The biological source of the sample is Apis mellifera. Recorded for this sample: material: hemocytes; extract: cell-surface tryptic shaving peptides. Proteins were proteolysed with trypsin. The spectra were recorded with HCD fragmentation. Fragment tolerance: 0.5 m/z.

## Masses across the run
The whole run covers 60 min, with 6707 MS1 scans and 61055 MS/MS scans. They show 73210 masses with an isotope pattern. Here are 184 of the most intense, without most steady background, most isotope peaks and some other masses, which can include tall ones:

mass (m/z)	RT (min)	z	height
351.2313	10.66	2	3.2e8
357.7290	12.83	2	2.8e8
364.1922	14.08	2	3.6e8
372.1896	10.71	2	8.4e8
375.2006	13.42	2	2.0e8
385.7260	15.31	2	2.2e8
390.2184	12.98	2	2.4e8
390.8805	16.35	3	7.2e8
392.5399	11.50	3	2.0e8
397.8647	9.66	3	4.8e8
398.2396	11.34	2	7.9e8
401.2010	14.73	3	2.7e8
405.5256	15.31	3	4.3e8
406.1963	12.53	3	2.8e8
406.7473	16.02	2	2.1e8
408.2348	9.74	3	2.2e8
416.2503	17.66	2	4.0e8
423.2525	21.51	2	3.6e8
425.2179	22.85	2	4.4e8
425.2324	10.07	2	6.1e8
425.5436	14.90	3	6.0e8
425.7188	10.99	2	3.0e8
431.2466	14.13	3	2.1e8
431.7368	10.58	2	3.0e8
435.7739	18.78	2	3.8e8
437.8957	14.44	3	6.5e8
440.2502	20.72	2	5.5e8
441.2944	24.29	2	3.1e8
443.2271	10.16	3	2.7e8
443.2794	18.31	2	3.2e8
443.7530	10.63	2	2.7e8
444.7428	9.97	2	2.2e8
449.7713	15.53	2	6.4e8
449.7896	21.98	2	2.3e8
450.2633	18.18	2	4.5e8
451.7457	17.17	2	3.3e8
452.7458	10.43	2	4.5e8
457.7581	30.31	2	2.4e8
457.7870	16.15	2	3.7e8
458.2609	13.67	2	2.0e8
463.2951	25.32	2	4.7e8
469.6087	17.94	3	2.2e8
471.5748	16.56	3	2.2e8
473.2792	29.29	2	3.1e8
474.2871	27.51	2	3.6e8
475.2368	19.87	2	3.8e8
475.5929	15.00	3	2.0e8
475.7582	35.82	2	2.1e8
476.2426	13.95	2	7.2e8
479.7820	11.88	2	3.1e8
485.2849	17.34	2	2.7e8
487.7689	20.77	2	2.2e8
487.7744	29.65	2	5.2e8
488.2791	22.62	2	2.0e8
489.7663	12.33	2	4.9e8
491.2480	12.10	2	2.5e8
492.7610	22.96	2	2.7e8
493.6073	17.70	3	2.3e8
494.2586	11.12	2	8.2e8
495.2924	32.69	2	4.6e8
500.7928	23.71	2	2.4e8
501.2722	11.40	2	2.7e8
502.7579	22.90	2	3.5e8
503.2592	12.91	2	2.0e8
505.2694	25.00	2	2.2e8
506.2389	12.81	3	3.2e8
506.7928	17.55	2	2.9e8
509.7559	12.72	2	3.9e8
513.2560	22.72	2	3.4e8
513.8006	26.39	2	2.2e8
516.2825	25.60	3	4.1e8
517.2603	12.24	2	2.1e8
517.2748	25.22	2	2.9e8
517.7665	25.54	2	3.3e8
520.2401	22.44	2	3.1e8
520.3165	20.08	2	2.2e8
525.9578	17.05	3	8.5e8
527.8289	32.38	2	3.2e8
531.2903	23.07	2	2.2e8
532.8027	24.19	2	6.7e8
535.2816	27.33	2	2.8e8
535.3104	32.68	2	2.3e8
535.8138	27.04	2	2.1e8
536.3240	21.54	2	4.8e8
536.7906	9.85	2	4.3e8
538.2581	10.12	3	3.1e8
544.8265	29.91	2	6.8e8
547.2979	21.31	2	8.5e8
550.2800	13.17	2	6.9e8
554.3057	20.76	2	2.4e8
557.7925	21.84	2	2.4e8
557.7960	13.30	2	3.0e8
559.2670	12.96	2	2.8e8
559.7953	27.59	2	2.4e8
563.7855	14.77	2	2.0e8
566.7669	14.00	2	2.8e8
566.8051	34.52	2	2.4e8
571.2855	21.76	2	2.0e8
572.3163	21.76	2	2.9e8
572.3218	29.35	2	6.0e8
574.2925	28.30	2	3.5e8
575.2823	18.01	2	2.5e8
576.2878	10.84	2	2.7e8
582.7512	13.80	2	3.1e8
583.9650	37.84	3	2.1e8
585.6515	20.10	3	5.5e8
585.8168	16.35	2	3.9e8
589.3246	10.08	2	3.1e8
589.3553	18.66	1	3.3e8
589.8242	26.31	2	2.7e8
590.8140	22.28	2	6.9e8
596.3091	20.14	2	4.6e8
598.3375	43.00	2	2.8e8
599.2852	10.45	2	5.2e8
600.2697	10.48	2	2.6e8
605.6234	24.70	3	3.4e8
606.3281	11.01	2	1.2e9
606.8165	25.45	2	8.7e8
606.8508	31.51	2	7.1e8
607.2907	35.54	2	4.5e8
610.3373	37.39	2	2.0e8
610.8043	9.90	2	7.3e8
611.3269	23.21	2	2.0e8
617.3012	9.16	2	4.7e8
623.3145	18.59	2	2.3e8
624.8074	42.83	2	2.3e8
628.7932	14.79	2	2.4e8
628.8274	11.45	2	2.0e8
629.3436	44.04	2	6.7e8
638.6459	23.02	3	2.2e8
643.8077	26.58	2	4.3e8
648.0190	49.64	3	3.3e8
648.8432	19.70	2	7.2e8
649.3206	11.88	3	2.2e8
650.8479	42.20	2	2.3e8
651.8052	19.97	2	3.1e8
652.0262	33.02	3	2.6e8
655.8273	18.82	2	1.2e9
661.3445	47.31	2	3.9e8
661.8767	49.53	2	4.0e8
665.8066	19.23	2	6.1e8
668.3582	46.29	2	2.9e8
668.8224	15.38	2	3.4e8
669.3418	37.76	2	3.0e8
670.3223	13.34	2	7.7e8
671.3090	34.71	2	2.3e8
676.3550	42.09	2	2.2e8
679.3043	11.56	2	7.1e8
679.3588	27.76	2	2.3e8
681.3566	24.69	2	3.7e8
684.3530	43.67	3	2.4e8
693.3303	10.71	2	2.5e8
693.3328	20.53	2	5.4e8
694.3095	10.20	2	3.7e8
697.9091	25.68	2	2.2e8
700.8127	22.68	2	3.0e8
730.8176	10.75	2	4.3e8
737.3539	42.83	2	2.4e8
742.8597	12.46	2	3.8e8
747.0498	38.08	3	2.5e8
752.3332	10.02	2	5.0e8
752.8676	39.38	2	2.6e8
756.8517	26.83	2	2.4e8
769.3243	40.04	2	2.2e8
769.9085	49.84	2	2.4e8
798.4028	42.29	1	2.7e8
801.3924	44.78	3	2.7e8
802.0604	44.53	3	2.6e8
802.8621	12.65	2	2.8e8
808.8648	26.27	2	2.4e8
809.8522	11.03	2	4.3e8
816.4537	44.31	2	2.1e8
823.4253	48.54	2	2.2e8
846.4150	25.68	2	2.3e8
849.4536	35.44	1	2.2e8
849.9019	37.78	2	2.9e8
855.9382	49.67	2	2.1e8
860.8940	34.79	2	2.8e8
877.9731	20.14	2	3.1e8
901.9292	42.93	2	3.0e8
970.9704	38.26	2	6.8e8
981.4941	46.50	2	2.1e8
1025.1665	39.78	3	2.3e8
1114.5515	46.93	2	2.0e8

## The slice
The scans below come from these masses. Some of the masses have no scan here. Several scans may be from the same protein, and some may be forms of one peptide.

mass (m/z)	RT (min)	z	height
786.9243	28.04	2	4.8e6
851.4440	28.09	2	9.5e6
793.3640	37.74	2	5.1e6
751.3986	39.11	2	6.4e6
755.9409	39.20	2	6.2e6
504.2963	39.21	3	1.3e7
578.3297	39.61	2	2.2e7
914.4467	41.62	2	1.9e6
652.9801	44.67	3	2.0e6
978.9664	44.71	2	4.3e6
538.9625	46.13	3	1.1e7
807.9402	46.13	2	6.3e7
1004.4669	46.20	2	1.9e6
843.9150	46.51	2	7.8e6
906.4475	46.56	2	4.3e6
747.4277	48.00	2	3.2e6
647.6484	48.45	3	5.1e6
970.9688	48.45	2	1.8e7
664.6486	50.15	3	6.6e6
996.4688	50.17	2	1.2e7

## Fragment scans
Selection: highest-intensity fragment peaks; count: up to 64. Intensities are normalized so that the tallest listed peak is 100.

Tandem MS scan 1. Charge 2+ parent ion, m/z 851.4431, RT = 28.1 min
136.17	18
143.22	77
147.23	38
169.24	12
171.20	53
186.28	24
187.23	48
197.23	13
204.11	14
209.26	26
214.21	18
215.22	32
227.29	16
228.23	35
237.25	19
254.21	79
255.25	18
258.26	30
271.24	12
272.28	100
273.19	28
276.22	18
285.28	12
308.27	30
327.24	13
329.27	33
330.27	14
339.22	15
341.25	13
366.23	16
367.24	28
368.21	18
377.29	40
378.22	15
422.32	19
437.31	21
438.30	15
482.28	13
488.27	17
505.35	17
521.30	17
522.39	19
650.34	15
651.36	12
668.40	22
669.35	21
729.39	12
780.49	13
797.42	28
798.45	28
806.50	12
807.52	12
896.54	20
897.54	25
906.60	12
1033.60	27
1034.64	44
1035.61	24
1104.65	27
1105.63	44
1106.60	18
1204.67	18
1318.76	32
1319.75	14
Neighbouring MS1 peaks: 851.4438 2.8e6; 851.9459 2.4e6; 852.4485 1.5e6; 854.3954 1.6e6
Proposed sequence: GITINVAHVEYQTEK
ID confidence: almost certain
Source protein: Elongation factor Tu (408328, A0A7M7R6B3)
Peak labels:
136.17 → Y immonium
143.22 → a2
147.23 → y1
171.20 → b2
254.21 → b3-H2O
258.26 → y2-H2O
272.28 → b3
276.22 → y2
367.24 → b4-H2O
377.29 → y3
482.28 → b5-NH3
505.35 → y4
668.40 → y5
780.49 → y6-NH3
797.42 → y6
806.50 → b8
896.54 → y7
1033.60 → y8
1034.64 → b10
1035.61 → b10 isotope
1104.65 → y9

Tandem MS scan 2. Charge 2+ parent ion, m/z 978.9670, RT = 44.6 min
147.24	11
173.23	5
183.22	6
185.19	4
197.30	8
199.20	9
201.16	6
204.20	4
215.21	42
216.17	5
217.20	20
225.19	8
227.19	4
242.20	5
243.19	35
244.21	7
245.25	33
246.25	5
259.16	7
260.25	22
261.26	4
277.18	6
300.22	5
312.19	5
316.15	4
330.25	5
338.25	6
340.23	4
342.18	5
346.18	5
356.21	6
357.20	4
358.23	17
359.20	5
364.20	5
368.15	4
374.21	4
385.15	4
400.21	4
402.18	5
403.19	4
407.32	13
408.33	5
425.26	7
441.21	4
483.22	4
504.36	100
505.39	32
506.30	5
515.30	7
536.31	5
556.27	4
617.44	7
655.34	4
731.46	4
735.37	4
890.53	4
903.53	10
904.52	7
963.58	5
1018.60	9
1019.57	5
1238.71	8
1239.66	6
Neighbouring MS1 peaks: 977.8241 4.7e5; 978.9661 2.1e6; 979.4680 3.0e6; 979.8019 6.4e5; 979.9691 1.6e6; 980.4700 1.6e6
Proposed sequence: ELLSEM[+15.9949]GYDGDNIPFIK
ID confidence: almost certain
Source protein: Elongation factor Tu (408328, A0A7M7R6B3)
Peak labels:
147.24 → y1
215.21 → a2
225.19 → b2-H2O
242.20 → y2-H2O
243.19 → b2
260.25 → y2
338.25 → b3-H2O
356.21 → b3
407.32 → y3
408.33 → y3 isotope
425.26 → b4-H2O
504.36 → y4
505.39 → y4 isotope
617.44 → y5
731.46 → y6
903.53 → y8
904.52 → y8 isotope
1018.60 → y9
1019.57 → y9 isotope
1238.71 → y11
1239.66 → y11 isotope

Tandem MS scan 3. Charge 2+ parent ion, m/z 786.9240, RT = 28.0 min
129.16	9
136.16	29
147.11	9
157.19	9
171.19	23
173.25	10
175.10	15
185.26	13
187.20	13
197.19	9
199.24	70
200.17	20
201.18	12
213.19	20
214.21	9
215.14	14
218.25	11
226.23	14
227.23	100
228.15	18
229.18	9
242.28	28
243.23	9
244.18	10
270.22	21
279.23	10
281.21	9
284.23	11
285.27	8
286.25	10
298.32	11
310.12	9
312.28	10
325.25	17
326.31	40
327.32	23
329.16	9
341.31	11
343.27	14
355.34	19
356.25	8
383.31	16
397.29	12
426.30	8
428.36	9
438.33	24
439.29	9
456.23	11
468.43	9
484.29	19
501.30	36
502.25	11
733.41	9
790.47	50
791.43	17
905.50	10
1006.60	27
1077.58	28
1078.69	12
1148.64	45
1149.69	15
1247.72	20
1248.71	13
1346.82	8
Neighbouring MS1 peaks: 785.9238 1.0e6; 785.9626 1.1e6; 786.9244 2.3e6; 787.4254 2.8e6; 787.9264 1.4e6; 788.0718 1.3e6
Proposed sequence: ILVVAATDGTMPQTR
ID confidence: almost certain
Source protein: Elongation factor Tu (408328, A0A7M7R6B3)
Peak labels:
157.19 → y1-H2O
175.10 → y1
199.24 → a2
227.23 → b2
298.32 → a3
326.31 → b3
397.29 → a4
468.43 → a5
484.29 → y4-NH3
501.30 → y4
502.25 → y4 isotope
733.41 → y6
790.47 → y7
791.43 → y7 isotope
905.50 → y8
1006.60 → y9
1077.58 → y10
1078.69 → y10 isotope
1148.64 → y11
1149.69 → y11 isotope
1247.72 → y12
1248.71 → y12 isotope
1346.82 → y13

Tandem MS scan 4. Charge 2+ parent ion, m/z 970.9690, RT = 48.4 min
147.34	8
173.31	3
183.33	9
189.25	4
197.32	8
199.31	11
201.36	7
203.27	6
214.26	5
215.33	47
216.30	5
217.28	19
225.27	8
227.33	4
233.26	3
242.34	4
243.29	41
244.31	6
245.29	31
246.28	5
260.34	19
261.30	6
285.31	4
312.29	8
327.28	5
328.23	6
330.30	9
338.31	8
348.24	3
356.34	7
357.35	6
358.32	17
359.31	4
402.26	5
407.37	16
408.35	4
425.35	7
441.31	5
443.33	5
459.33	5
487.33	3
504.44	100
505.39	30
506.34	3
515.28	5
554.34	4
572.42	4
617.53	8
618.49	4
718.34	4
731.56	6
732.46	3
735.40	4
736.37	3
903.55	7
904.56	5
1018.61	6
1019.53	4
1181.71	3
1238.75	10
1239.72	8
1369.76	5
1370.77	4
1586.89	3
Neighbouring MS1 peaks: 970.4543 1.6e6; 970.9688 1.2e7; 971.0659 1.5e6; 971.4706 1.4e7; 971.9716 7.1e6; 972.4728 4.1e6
Relative to scan 2, this peptide measures about 16.00 Da lighter. Shared peaks include scan 2's y2, y3, y4, y5, y6, y8, y9 and y11.
Proposed sequence: ELLSEMGYDGDNIPFIK
ID confidence: almost certain
Source protein: Elongation factor Tu (408328, A0A7M7R6B3)
Peak labels:
147.34 → y1
215.33 → a2
225.27 → b2-H2O
242.34 → y2-H2O
243.29 → b2
260.34 → y2
338.31 → b3-H2O
356.34 → b3
407.37 → y3
408.35 → y3 isotope
425.35 → b4-H2O
443.33 → b4
487.33 → y4-NH3
504.44 → y4
505.39 → y4 isotope
554.34 → b5-H2O
572.42 → b5
617.53 → y5
618.49 → y5 isotope
731.56 → y6
903.55 → y8
904.56 → y8 isotope
1018.61 → y9
1019.53 → y9 isotope
1181.71 → y10
1238.75 → y11
1239.72 → y11 isotope
1369.76 → y12
1370.77 → y12 isotope

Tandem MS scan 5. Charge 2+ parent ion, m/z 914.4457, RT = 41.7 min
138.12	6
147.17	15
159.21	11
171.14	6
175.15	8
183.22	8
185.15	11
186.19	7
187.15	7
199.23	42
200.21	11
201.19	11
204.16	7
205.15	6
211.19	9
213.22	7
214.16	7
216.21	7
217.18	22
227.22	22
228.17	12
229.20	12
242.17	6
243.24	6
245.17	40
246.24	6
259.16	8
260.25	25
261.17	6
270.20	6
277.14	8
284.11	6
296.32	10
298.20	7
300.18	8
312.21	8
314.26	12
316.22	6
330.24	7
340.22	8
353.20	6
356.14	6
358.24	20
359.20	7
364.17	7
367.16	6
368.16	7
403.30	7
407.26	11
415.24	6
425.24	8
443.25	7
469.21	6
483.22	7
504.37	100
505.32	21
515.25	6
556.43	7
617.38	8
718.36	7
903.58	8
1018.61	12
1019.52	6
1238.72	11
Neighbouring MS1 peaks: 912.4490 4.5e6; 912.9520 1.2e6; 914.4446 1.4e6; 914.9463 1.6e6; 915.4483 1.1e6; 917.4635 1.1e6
Relative to scan 2, the neutral mass is about 129.04 Da lighter. The peaks in common include scan 2's y1, y2, y3, y4, y5, y8, y9 and y11. Shifted by that mass: that scan's b3 to 227.22 (b2 here).
Proposed sequence: LLSEM[+15.9949]GYDGDNIPFIK
ID confidence: almost certain
Source protein: Elongation factor Tu (408328, A0A7M7R6B3)
Peak labels:
147.17 → y1
199.23 → a2
227.22 → b2
242.17 → y2-H2O
243.24 → y2-NH3
260.25 → y2
296.32 → b3-H2O
314.26 → b3
407.26 → y3
415.24 → a4
425.24 → b4-H2O
443.25 → b4
504.37 → y4
505.32 → y4 isotope
617.38 → y5
903.58 → y8
1018.61 → y9
1019.52 → y9 isotope
1238.72 → y11

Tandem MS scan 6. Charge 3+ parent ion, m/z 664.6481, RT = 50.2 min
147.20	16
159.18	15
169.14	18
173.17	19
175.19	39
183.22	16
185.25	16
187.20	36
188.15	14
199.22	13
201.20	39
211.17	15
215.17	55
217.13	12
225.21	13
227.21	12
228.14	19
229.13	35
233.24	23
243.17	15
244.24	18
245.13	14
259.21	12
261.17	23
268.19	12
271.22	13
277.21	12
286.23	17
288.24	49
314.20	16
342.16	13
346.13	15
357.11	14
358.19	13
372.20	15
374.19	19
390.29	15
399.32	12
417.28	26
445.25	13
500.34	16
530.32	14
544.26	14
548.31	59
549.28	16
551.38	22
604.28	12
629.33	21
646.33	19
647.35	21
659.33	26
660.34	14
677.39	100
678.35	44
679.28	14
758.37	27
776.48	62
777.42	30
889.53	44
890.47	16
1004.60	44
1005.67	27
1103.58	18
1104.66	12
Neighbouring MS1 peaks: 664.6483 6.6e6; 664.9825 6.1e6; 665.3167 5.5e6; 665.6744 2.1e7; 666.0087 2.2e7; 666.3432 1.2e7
Proposed sequence: VDVADEEMVDLVEMELR
ID confidence: almost certain
Source protein: Elongation factor Tu (408328, A0A7M7R6B3)
Peak labels:
175.19 → y1
187.20 → a2
215.17 → b2
271.22 → y2-NH3
286.23 → a3
288.24 → y2
314.20 → b3
399.32 → y3-H2O
417.28 → y3
445.25 → b8 2+ or y7 2+
500.34 → b5
530.32 → y4-H2O
548.31 → y4
549.28 → y4 isotope
629.33 → b6
677.39 → y5
678.35 → y5 isotope
758.37 → b7
776.48 → y6
777.42 → y6 isotope
889.53 → y7
890.47 → y7 isotope
1004.60 → y8
1005.67 → y8 isotope
1103.58 → y9 or b10

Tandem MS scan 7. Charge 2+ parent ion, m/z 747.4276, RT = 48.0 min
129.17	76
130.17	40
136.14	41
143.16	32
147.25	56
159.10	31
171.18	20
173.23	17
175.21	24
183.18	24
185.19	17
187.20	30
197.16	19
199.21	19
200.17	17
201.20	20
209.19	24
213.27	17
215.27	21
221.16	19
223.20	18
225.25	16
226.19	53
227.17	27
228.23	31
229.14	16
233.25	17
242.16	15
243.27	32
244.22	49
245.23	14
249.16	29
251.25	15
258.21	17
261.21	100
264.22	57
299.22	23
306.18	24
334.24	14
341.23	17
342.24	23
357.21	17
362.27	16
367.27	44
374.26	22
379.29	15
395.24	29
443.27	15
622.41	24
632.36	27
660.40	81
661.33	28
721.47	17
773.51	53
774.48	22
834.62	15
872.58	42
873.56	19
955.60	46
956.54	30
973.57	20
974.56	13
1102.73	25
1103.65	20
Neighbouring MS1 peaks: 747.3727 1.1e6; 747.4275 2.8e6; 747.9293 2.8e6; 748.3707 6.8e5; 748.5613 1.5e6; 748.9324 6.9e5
Proposed sequence: [-17.0265]-QIGIQHIVTFINK
ID confidence: almost certain
Source protein: Elongation factor Tu (408328, A0A7M7R6B3)
Peak labels:
129.17 → y1-H2O
147.25 → y1
197.16 → a2
225.25 → b2
243.27 → y2-H2O
244.22 → y2-NH3
261.21 → y2
264.22 → b3-H2O
367.27 → a4
374.26 → y3
395.24 → b4
622.41 → y5
660.40 → b6
661.33 → b6 isotope
721.47 → y6
773.51 → b7
774.48 → b7 isotope
834.62 → y7
872.58 → b8
873.56 → b8 isotope
955.60 → b9-H2O
956.54 → b9-H2O isotope
973.57 → b9
974.56 → b9 isotope
1102.73 → b10-H2O

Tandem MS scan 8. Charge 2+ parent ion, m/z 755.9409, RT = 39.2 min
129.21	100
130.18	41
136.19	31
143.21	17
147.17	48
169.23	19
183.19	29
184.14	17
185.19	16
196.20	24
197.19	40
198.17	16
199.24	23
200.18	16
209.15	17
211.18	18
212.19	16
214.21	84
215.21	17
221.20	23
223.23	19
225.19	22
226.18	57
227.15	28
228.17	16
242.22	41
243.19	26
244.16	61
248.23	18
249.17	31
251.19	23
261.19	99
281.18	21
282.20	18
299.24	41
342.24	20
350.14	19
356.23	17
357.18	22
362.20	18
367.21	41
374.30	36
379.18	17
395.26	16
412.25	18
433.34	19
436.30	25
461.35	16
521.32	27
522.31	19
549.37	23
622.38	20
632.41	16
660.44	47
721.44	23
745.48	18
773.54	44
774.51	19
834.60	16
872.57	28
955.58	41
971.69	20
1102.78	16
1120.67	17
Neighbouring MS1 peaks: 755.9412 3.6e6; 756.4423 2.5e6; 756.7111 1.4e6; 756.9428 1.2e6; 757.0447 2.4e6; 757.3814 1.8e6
Against scan 7, this peptide measures about 17.03 Da heavier. Shared peaks include scan 7's y1, y2, y3, y5, y6 and y7. Moved by the same mass: that scan's b2 to 242.22, b4 to 412.25.
Proposed sequence: QIGIQHIVTFINK
ID confidence: almost certain
Source protein: Elongation factor Tu (408328, A0A7M7R6B3)
Peak labels:
129.21 → y1-H2O
147.17 → y1
214.21 → a2
225.19 → b2-NH3
242.22 → b2
244.16 → y2-NH3
261.19 → y2
281.18 → b3-H2O
299.24 → b3
356.23 → y3-H2O
374.30 → y3
395.26 → b4-NH3
412.25 → b4
521.32 → y4
622.38 → y5
660.44 → b6-NH3
721.44 → y6
834.60 → y7
872.57 → b8-NH3
971.69 → y8
1120.67 → b10-NH3

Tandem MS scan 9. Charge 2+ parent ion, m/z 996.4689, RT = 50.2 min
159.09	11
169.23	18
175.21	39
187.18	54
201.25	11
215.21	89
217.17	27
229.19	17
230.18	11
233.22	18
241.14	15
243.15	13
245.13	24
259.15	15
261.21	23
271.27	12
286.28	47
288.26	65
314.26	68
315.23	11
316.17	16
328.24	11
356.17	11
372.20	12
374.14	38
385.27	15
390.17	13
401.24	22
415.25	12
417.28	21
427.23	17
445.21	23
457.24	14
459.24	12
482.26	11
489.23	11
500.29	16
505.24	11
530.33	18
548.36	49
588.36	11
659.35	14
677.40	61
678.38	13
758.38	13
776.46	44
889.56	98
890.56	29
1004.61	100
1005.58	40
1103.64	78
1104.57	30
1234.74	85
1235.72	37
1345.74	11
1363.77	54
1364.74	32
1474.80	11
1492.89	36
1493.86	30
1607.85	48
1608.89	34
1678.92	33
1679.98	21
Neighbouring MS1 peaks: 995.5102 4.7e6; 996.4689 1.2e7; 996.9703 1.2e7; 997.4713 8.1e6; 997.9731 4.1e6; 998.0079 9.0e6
Same neutral mass as scan 6, in a different charge state and at about the same time. The peaks in common include that scan's y1, y2, y3, y4, y5, y6, y7 and y8.
Proposed sequence: VDVADEEMVDLVEMELR
ID confidence: almost certain
Source protein: Elongation factor Tu (408328, A0A7M7R6B3)
Peak labels:
175.21 → y1
187.18 → a2
215.21 → b2
271.27 → y2-NH3
286.28 → a3
288.26 → y2
314.26 → b3
385.27 → b4
417.28 → y3
482.26 → b5-H2O
500.29 → b5
530.33 → y4-H2O
548.36 → y4
659.35 → y5-H2O
677.40 → y5
678.38 → y5 isotope
758.38 → b7
776.46 → y6
889.56 → y7
890.56 → y7 isotope
1004.61 → y8
1005.58 → y8 isotope
1103.64 → y9
1104.57 → y9 isotope
1234.74 → y10
1235.72 → y10 isotope
1345.74 → y11-H2O
1363.77 → y11
1364.74 → y11 isotope
1474.80 → y12-H2O
1492.89 → y12
1493.86 → y12 isotope
1607.85 → y13
1608.89 → y13 isotope
1678.92 → y14
1679.98 → y14 isotope

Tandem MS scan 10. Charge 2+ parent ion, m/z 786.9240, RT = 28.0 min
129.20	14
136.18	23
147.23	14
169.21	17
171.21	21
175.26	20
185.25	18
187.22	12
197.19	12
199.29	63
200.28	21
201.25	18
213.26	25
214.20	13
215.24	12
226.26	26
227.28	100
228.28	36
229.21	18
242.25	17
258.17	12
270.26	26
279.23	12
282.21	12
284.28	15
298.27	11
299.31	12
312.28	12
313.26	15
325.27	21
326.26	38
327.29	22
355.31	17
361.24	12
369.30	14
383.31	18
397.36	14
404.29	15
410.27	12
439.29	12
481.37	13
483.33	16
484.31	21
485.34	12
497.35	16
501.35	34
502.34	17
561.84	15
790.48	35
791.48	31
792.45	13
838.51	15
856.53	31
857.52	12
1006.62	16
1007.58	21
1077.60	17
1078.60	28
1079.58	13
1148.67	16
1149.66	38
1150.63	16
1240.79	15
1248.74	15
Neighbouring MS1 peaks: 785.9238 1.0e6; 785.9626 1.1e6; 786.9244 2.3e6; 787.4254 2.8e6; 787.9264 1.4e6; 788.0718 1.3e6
Same precursor as scan 3 and at about the same time. The peaks in common include that scan's b2, b3, y1, y4, y7, y9, y10 and y11.
Proposed sequence: ILVVAATDGTMPQTR
ID confidence: almost certain
Source protein: Elongation factor Tu (408328, A0A7M7R6B3)
Peak labels:
175.26 → y1
199.29 → a2
227.28 → b2
298.27 → a3
326.26 → b3
397.36 → a4
404.29 → y3
483.33 → y4-H2O
484.31 → y4-NH3
501.35 → y4
790.48 → y7
1006.62 → y9
1077.60 → y10
1148.67 → y11

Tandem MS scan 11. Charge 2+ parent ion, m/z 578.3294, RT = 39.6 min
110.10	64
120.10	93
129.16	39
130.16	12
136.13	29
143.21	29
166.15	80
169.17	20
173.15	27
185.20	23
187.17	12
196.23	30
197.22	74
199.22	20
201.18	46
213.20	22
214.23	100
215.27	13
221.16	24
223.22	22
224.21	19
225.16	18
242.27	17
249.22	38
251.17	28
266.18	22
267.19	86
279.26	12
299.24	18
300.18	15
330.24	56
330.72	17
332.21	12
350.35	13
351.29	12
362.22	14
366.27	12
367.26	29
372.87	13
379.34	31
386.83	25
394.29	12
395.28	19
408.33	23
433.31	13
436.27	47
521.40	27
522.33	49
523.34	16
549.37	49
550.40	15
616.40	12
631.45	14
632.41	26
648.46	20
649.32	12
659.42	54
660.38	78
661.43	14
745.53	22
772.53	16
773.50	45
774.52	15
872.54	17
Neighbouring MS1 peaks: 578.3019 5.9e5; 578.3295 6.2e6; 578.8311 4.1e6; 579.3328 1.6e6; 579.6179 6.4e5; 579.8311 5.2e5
Against scan 8, the neutral mass is about 355.22 Da lighter. The peaks in common include that scan's b2 and b3. Shifted by that mass: that scan's y4 to 166.15 (y1 here), y5 to 267.19 (y2 here), y6 to 366.27 (y3 here), y8 to 616.40 (y5 here).
Proposed sequence: QIGIQHIVTF
ID confidence: almost certain
Source protein: Elongation factor Tu (408328, A0A7M7R6B3)
Peak labels:
110.10 → H immonium
120.10 → F immonium
166.15 → y1
214.23 → a2
242.27 → b2
267.19 → y2
299.24 → b3
366.27 → y3
372.87 → y6 2+
394.29 → b4-H2O
395.28 → b4-NH3
522.33 → b5-H2O
523.34 → b5-H2O isotope
616.40 → y5
659.42 → b6-H2O
772.53 → b7-H2O
872.54 → b8-NH3

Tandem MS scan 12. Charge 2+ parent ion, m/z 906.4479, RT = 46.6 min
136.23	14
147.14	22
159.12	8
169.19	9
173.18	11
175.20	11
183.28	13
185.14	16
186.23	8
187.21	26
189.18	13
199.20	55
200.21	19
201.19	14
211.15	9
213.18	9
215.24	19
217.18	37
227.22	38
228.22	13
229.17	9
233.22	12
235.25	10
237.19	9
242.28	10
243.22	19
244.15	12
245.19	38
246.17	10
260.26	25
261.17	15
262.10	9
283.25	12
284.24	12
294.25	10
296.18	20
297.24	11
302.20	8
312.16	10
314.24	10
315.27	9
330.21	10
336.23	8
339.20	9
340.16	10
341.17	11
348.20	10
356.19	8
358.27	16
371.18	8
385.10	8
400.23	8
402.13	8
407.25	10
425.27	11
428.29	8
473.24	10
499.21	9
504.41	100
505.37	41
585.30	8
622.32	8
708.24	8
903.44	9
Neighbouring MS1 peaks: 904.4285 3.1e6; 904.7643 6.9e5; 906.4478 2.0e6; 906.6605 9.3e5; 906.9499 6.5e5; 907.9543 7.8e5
Against scan 5, this peptide measures about 16.00 Da lighter. The peaks in common include that scan's b2, b3, y1, y2, y3, y4 and y8.
Proposed sequence: LLSEMGYDGDNIPFIK
ID confidence: highly likely
Source protein: Elongation factor Tu (408328, A0A7M7R6B3)
Peak labels:
136.23 → Y immonium
147.14 → y1
199.20 → a2
227.22 → b2
242.28 → y2-H2O
243.22 → y2-NH3
260.26 → y2
296.18 → b3-H2O
314.24 → b3
407.25 → y3
425.27 → b4-H2O
504.41 → y4
505.37 → y4 isotope
903.44 → y8

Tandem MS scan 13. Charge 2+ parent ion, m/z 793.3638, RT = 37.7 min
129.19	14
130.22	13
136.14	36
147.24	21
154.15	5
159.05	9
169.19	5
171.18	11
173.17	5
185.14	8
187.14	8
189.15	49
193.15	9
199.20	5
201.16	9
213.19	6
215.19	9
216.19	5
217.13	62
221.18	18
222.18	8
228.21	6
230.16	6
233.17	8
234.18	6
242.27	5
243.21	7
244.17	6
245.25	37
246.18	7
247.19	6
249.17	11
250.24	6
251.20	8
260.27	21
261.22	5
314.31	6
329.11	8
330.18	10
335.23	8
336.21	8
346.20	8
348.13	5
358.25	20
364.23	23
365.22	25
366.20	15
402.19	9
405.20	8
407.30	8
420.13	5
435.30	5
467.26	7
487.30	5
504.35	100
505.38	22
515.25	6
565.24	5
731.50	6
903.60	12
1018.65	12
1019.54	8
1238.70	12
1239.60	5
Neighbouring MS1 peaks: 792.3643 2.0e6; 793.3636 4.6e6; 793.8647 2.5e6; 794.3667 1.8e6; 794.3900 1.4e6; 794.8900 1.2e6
Relative to scan 12, this peptide measures about 226.17 Da lighter. Shared peaks include that scan's y1, y2, y3, y4 and y8.
Proposed sequence: SEMGYDGDNIPFIK
ID confidence: almost certain
Source protein: Elongation factor Tu (408328, A0A7M7R6B3)
Peak labels:
129.19 → y1-H2O
136.14 → Y immonium
147.24 → y1
189.15 → a2
199.20 → b2-H2O
217.13 → b2
242.27 → y2-H2O
243.21 → y2-NH3
260.27 → y2
330.18 → b3-H2O
348.13 → b3
405.20 → b4
407.30 → y3
487.30 → y4-NH3
504.35 → y4
505.38 → y4 isotope
731.50 → y6
903.60 → y8
1018.65 → y9
1019.54 → y9 isotope
1238.70 → y11
1239.60 → y11 isotope

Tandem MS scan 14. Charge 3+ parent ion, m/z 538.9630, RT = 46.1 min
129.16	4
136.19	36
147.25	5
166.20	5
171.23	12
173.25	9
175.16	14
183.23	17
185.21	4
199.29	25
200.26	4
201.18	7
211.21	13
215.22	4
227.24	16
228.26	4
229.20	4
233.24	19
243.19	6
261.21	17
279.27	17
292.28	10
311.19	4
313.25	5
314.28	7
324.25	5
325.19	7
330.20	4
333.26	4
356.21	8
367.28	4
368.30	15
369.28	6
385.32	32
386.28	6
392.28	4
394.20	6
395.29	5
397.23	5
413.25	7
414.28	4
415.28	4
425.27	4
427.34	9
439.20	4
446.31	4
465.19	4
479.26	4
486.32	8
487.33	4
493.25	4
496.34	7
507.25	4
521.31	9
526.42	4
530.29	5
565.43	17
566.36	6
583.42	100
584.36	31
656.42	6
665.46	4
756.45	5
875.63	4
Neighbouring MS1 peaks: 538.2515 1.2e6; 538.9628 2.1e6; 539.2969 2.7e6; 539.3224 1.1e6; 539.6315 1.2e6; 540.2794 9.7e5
Proposed sequence: LLEAVDDYIPTPIR
ID confidence: almost certain
Source protein: Elongation factor Tu (408328, A0A7M7R6B3)
Peak labels:
136.19 → Y immonium
175.16 → y1
199.29 → a2
227.24 → b2
292.28 → y5 2+
356.21 → b3
367.28 → y3-H2O
368.30 → y3-NH3
385.32 → y3
386.28 → y3 isotope
427.34 → b4
486.32 → y4
526.42 → b5
565.43 → b10 2+ or y5-H2O
583.42 → y5
584.36 → y5 isotope
756.45 → b7

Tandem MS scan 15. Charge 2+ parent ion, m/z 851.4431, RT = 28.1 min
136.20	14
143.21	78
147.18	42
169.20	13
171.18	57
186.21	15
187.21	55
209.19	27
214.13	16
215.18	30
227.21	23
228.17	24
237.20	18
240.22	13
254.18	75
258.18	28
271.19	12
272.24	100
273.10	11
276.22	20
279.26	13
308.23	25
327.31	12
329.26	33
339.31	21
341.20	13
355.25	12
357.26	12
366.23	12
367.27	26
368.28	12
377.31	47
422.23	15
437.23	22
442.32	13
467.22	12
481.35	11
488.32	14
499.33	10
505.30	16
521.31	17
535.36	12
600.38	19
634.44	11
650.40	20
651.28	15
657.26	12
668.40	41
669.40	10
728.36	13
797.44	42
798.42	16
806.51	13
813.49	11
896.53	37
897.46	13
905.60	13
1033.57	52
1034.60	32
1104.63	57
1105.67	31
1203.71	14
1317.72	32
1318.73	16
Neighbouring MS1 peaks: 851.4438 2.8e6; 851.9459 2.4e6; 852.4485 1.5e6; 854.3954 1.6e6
The same precursor as scan 1 and at about the same time. The peaks in common include scan 1's y2, y3, y4, y5, y6, y7, y8 and y9.
Proposed sequence: GITINVAHVEYQTEK
ID confidence: almost certain
Source protein: Elongation factor Tu (408328, A0A7M7R6B3)
Peak labels:
136.20 → Y immonium
143.21 → a2
147.18 → y1
171.18 → b2
254.18 → b3-H2O
258.18 → y2-H2O
272.24 → b3
276.22 → y2
357.26 → a4
367.27 → b4-H2O
377.31 → y3
481.35 → b5-H2O
488.32 → y4-NH3
499.33 → b5
505.30 → y4
650.40 → y5-H2O or y11-H2O 2+
668.40 → y5
797.44 → y6
798.42 → y6 isotope
806.51 → b8
896.53 → y7
897.46 → y7 isotope
905.60 → b9
1033.57 → y8
1104.63 → y9
1105.67 → y9 isotope
1203.71 → y10
1317.72 → y11
1318.73 → y11 isotope

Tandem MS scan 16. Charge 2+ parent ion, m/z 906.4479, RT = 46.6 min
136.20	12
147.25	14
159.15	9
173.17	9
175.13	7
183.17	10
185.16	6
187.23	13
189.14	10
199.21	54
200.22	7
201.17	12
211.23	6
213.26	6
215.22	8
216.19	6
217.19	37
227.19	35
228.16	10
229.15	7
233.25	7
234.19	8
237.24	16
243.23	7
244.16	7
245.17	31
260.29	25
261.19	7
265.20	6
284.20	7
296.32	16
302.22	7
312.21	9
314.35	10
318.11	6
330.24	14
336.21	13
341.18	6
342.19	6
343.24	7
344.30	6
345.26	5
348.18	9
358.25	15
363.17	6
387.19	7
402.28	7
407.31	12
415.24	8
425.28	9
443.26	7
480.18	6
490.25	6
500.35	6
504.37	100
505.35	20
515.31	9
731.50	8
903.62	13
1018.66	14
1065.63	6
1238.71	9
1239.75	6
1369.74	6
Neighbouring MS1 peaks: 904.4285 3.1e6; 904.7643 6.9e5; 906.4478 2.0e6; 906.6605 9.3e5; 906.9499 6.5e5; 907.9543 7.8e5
The same precursor as scan 12 and at about the same time. The peaks in common include scan 12's b2, b3, y1, y2, y3, y4 and y8.
Proposed sequence: LLSEMGYDGDNIPFIK
ID confidence: almost certain
Source protein: Elongation factor Tu (408328, A0A7M7R6B3)
Peak labels:
136.20 → Y immonium
147.25 → y1
199.21 → a2
227.19 → b2
243.23 → y2-NH3
260.29 → y2
296.32 → b3-H2O
314.35 → b3
407.31 → y3
425.28 → b4-H2O
443.26 → b4
504.37 → y4
505.35 → y4 isotope
731.50 → y6
903.62 → y8
1018.66 → y9
1238.71 → y11
1239.75 → y11 isotope
1369.74 → y12

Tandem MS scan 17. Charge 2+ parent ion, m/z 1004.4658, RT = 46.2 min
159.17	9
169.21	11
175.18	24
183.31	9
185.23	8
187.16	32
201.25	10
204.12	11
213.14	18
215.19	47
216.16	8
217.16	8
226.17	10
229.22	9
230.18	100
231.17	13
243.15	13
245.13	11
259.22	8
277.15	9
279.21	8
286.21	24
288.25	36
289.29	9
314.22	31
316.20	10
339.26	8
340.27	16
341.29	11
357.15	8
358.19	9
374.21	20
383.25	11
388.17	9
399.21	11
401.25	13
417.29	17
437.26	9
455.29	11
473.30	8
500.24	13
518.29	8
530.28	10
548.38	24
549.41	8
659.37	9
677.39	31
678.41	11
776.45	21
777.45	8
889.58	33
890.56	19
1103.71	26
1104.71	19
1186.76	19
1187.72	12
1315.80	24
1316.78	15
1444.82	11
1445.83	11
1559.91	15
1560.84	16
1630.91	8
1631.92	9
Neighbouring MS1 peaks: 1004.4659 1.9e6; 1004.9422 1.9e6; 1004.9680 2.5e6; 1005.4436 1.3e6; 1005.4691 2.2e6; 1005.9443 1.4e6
Against scan 9, the neutral mass is about 15.99 Da heavier. The peaks in common include scan 9's y1, y2, y3, y4, y5, y6, y7 and y9.
Proposed sequence: VDVADEEM[+15.9949]VDLVEMELR
ID confidence: almost certain
Source protein: Elongation factor Tu (408328, A0A7M7R6B3)
Peak labels:
175.18 → y1
187.16 → a2
215.19 → b2
286.21 → a3
288.25 → y2
314.22 → b3
399.21 → y3-H2O
417.29 → y3
500.24 → b5
530.28 → y4-H2O
548.38 → y4
549.41 → y4 isotope
659.37 → y5-H2O
677.39 → y5
678.41 → y5 isotope
776.45 → y6
777.45 → y6 isotope
889.58 → y7
890.56 → y7 isotope
1103.71 → y9
1104.71 → y9 isotope

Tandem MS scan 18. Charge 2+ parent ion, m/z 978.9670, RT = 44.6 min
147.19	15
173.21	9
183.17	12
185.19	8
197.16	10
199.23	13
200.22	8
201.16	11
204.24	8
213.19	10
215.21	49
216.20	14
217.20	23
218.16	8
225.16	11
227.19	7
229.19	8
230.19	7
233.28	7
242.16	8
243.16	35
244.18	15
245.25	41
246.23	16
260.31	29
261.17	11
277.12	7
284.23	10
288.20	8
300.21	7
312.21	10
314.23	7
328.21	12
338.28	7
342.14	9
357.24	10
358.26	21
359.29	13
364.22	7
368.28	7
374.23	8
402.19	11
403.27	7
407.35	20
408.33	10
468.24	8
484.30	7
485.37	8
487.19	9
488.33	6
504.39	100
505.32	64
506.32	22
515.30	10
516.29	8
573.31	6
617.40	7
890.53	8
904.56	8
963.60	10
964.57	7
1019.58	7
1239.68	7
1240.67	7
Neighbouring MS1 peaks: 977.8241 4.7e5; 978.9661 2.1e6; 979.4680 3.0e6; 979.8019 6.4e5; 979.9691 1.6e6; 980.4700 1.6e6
The same precursor as scan 2 and at about the same time. Recurring here: that scan's b2, y1, y2, y3, y4 and y5.
Proposed sequence: ELLSEM[+15.9949]GYDGDNIPFIK
ID confidence: highly likely
Source protein: Elongation factor Tu (408328, A0A7M7R6B3)
Peak labels:
147.19 → y1
215.21 → a2
225.16 → b2-H2O
242.16 → y2-H2O
243.16 → b2
260.31 → y2
328.21 → a3
338.28 → b3-H2O
407.35 → y3
504.39 → y4
617.40 → y5

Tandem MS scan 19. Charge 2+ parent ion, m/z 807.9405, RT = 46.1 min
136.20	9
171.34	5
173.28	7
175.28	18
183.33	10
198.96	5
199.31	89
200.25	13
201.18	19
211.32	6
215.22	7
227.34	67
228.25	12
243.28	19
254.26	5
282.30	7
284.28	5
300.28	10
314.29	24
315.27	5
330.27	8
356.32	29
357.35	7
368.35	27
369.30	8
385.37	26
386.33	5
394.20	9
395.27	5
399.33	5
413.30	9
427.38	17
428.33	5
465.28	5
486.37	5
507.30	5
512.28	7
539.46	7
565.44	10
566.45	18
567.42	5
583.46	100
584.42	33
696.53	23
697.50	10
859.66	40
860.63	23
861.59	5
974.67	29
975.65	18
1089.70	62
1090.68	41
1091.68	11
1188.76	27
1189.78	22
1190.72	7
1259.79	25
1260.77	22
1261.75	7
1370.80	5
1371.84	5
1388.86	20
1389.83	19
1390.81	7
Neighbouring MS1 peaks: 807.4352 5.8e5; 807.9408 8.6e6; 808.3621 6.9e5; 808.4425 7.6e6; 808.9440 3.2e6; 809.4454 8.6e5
Same neutral mass as scan 14, in a different charge state and at about the same time. Recurring here: scan 14's b2, b3, b4, y1, y3, y4 and y5.
Proposed sequence: LLEAVDDYIPTPIR
ID confidence: almost certain
Source protein: Elongation factor Tu (408328, A0A7M7R6B3)
Peak labels:
136.20 → Y immonium
175.28 → y1
199.31 → a2
227.34 → b2
356.32 → b3
357.35 → b3 isotope
368.35 → y3-NH3
369.30 → y3-NH3 isotope
385.37 → y3
386.33 → y3 isotope
399.33 → a4
427.38 → b4
428.33 → b4 isotope
486.37 → y4
565.44 → y5-H2O
566.45 → y5-NH3
567.42 → y5-NH3 isotope
583.46 → y5
584.42 → y5 isotope
696.53 → y6
697.50 → y6 isotope
859.66 → y7
860.63 → y7 isotope
974.67 → y8
975.65 → y8 isotope
1089.70 → y9
1090.68 → y9 isotope
1188.76 → y10
1189.78 → y10 isotope
1259.79 → y11
1260.77 → y11 isotope
1370.80 → y12-H2O
1388.86 → y12
1389.83 → y12 isotope

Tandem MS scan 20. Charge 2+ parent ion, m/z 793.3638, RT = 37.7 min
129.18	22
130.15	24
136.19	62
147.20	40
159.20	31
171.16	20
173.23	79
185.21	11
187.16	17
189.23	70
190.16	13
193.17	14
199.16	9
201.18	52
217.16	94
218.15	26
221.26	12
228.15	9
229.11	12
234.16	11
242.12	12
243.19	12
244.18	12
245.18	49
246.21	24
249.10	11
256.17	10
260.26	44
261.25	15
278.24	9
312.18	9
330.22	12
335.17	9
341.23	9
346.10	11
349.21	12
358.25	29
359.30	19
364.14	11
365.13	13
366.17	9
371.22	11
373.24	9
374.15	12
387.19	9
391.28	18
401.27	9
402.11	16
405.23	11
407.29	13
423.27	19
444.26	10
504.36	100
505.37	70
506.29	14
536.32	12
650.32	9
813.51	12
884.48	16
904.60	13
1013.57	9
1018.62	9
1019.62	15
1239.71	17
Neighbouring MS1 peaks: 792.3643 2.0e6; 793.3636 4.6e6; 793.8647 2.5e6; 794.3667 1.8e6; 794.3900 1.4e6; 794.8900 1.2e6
Same precursor as scan 13 and at about the same time. The peaks in common include scan 13's b2, b4, y1, y2, y3, y4 and y9.
Proposed sequence: SEMGYDGDNIPFIK
ID confidence: almost certain
Source protein: Elongation factor Tu (408328, A0A7M7R6B3)
Peak labels:
129.18 → y1-H2O
130.15 → y1-NH3
136.19 → Y immonium
147.20 → y1
189.23 → a2
199.16 → b2-H2O
217.16 → b2
243.19 → y2-NH3
260.26 → y2
330.22 → b3-H2O
387.19 → b4-H2O
405.23 → b4
407.29 → y3
504.36 → y4
1018.62 → y9

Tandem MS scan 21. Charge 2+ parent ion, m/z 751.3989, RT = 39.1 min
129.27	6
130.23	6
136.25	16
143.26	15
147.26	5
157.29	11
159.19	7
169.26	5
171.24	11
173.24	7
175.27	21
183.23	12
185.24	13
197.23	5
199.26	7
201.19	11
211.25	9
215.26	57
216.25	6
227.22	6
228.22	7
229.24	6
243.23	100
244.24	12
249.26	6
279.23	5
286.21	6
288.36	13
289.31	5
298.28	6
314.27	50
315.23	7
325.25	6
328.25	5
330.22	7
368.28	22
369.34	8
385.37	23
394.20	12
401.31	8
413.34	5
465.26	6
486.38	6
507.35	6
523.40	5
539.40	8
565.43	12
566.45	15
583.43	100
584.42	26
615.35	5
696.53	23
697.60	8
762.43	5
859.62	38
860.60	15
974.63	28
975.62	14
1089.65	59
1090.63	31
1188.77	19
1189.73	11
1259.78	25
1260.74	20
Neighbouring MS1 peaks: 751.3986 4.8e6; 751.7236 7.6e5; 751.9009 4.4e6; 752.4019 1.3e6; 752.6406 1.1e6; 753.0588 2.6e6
Compared with scan 19, the neutral mass is about 113.08 Da lighter. The peaks in common include that scan's y4, y5, y6, y7, y8, y9, y10 and y11. Moved by the same mass: that scan's b3 to 243.23 (b2 here), b4 to 314.27 (b3 here).
Proposed sequence: LEAVDDYIPTPIR
ID confidence: almost certain
Source protein: Elongation factor Tu (408328, A0A7M7R6B3)
Peak labels:
136.25 → Y immonium
157.29 → y1-H2O
175.27 → y1
215.26 → a2
243.23 → b2
286.21 → a3
288.36 → y2
314.27 → b3
368.28 → y3-NH3
369.34 → y3-NH3 isotope
385.37 → y3
413.34 → b4
486.38 → y4
565.43 → y5-H2O
566.45 → y5-NH3
583.43 → y5
584.42 → y5 isotope
615.35 → a6
696.53 → y6
697.60 → y6 isotope
859.62 → y7
860.60 → y7 isotope
974.63 → y8
975.62 → y8 isotope
1089.65 → y9
1090.63 → y9 isotope
1188.77 → y10
1189.73 → y10 isotope
1259.78 → y11
1260.74 → y11 isotope

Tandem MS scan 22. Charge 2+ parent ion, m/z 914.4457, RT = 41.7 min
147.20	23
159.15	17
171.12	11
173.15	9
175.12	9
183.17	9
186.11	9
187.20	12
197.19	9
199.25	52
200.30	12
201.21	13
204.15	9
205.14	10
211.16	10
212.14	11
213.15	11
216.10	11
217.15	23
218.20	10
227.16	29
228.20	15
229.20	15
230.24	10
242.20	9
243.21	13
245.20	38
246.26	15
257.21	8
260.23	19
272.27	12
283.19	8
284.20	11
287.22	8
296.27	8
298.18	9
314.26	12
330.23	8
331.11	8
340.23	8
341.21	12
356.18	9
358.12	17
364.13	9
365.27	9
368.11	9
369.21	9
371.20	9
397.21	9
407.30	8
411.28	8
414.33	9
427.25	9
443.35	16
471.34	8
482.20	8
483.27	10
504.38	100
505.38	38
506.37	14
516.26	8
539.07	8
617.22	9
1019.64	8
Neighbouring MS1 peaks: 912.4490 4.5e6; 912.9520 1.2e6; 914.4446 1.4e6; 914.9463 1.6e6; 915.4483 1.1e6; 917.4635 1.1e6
The same precursor as scan 5 and at about the same time. The peaks in common include scan 5's b2, b3, b4, y1, y2, y3 and y4.
Proposed sequence: LLSEM[+15.9949]GYDGDNIPFIK
ID confidence: almost certain
Source protein: Elongation factor Tu (408328, A0A7M7R6B3)
Peak labels:
147.20 → y1
199.25 → a2
227.16 → b2
242.20 → y2-H2O
243.21 → y2-NH3
260.23 → y2
296.27 → b3-H2O
314.26 → b3
407.30 → y3
443.35 → b4
504.38 → y4
505.38 → y4 isotope

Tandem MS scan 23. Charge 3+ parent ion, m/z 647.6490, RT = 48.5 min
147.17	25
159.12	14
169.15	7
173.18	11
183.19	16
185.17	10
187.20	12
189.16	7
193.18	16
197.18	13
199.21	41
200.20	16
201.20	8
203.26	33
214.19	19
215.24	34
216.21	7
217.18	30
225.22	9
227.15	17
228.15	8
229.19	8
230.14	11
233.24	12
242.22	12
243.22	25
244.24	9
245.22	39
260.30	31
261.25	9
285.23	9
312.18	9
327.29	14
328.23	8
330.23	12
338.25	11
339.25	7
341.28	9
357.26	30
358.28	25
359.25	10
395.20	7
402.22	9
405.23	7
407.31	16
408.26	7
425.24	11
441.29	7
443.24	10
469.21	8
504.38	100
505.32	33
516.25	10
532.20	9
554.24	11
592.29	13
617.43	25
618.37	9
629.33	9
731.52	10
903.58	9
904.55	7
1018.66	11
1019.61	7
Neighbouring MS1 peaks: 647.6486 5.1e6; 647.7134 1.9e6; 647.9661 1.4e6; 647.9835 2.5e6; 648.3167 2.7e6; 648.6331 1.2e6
Same neutral mass as scan 4, in a different charge state and at about the same time. The peaks in common include scan 4's y1, y2, y3, y4, y5, y6, y8 and y9.
Proposed sequence: ELLSEMGYDGDNIPFIK
ID confidence: almost certain
Source protein: Elongation factor Tu (408328, A0A7M7R6B3)
Peak labels:
147.17 → y1
215.24 → a2
225.22 → b2-H2O
242.22 → y2-H2O
243.22 → b2
260.30 → y2
338.25 → b3-H2O
407.31 → y3
425.24 → b4-H2O
443.24 → b4
504.38 → y4
505.32 → y4 isotope
554.24 → b5-H2O
617.43 → y5
618.37 → y5 isotope
731.52 → y6
903.58 → y8
1018.66 → y9
1019.61 → y9 isotope

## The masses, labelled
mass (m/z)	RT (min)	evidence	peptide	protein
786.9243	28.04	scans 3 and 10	ILVVAATDGTMPQTR	Elongation factor Tu (A0A7M7R6B3)
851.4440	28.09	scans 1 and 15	GITINVAHVEYQTEK	Elongation factor Tu (A0A7M7R6B3)
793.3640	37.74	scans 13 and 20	SEMGYDGDNIPFIK	Elongation factor Tu (A0A7M7R6B3)
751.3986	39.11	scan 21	LEAVDDYIPTPIR	Elongation factor Tu (A0A7M7R6B3)
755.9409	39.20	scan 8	QIGIQHIVTFINK	Elongation factor Tu (A0A7M7R6B3)
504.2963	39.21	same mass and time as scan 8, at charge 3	QIGIQHIVTFINK	Elongation factor Tu (A0A7M7R6B3)
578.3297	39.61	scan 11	QIGIQHIVTF	Elongation factor Tu (A0A7M7R6B3)
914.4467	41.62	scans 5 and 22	LLSEM[+15.9949]GYDGDNIPFIK	Elongation factor Tu (A0A7M7R6B3)
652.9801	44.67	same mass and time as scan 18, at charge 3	ELLSEM[+15.9949]GYDGDNIPFIK	Elongation factor Tu (A0A7M7R6B3)
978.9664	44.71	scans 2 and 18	ELLSEM[+15.9949]GYDGDNIPFIK	Elongation factor Tu (A0A7M7R6B3)
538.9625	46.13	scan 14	LLEAVDDYIPTPIR	Elongation factor Tu (A0A7M7R6B3)
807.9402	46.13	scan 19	LLEAVDDYIPTPIR	Elongation factor Tu (A0A7M7R6B3)
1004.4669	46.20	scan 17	VDVADEEM[+15.9949]VDLVEMELR	Elongation factor Tu (A0A7M7R6B3)
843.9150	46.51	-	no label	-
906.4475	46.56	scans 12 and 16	LLSEMGYDGDNIPFIK	Elongation factor Tu (A0A7M7R6B3)
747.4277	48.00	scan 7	[-17.0265]-QIGIQHIVTFINK	Elongation factor Tu (A0A7M7R6B3)
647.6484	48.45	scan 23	ELLSEMGYDGDNIPFIK	Elongation factor Tu (A0A7M7R6B3)
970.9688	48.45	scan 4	ELLSEMGYDGDNIPFIK	Elongation factor Tu (A0A7M7R6B3)
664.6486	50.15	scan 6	VDVADEEMVDLVEMELR	Elongation factor Tu (A0A7M7R6B3)
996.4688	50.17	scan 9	VDVADEEMVDLVEMELR	Elongation factor Tu (A0A7M7R6B3)

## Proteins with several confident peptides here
- Scans 1, 2, 3, 4, 5, 6, 7, 8, 9, 10, 11, 12, 13, 14, 15, 16, 17, 18, 19, 20, 21, 22 and 23: 10 peptides of Elongation factor Tu (408328, A0A7M7R6B3). These scans cover residues 110-124, 153-167, 175-221 and 243-256 of its 469 residues.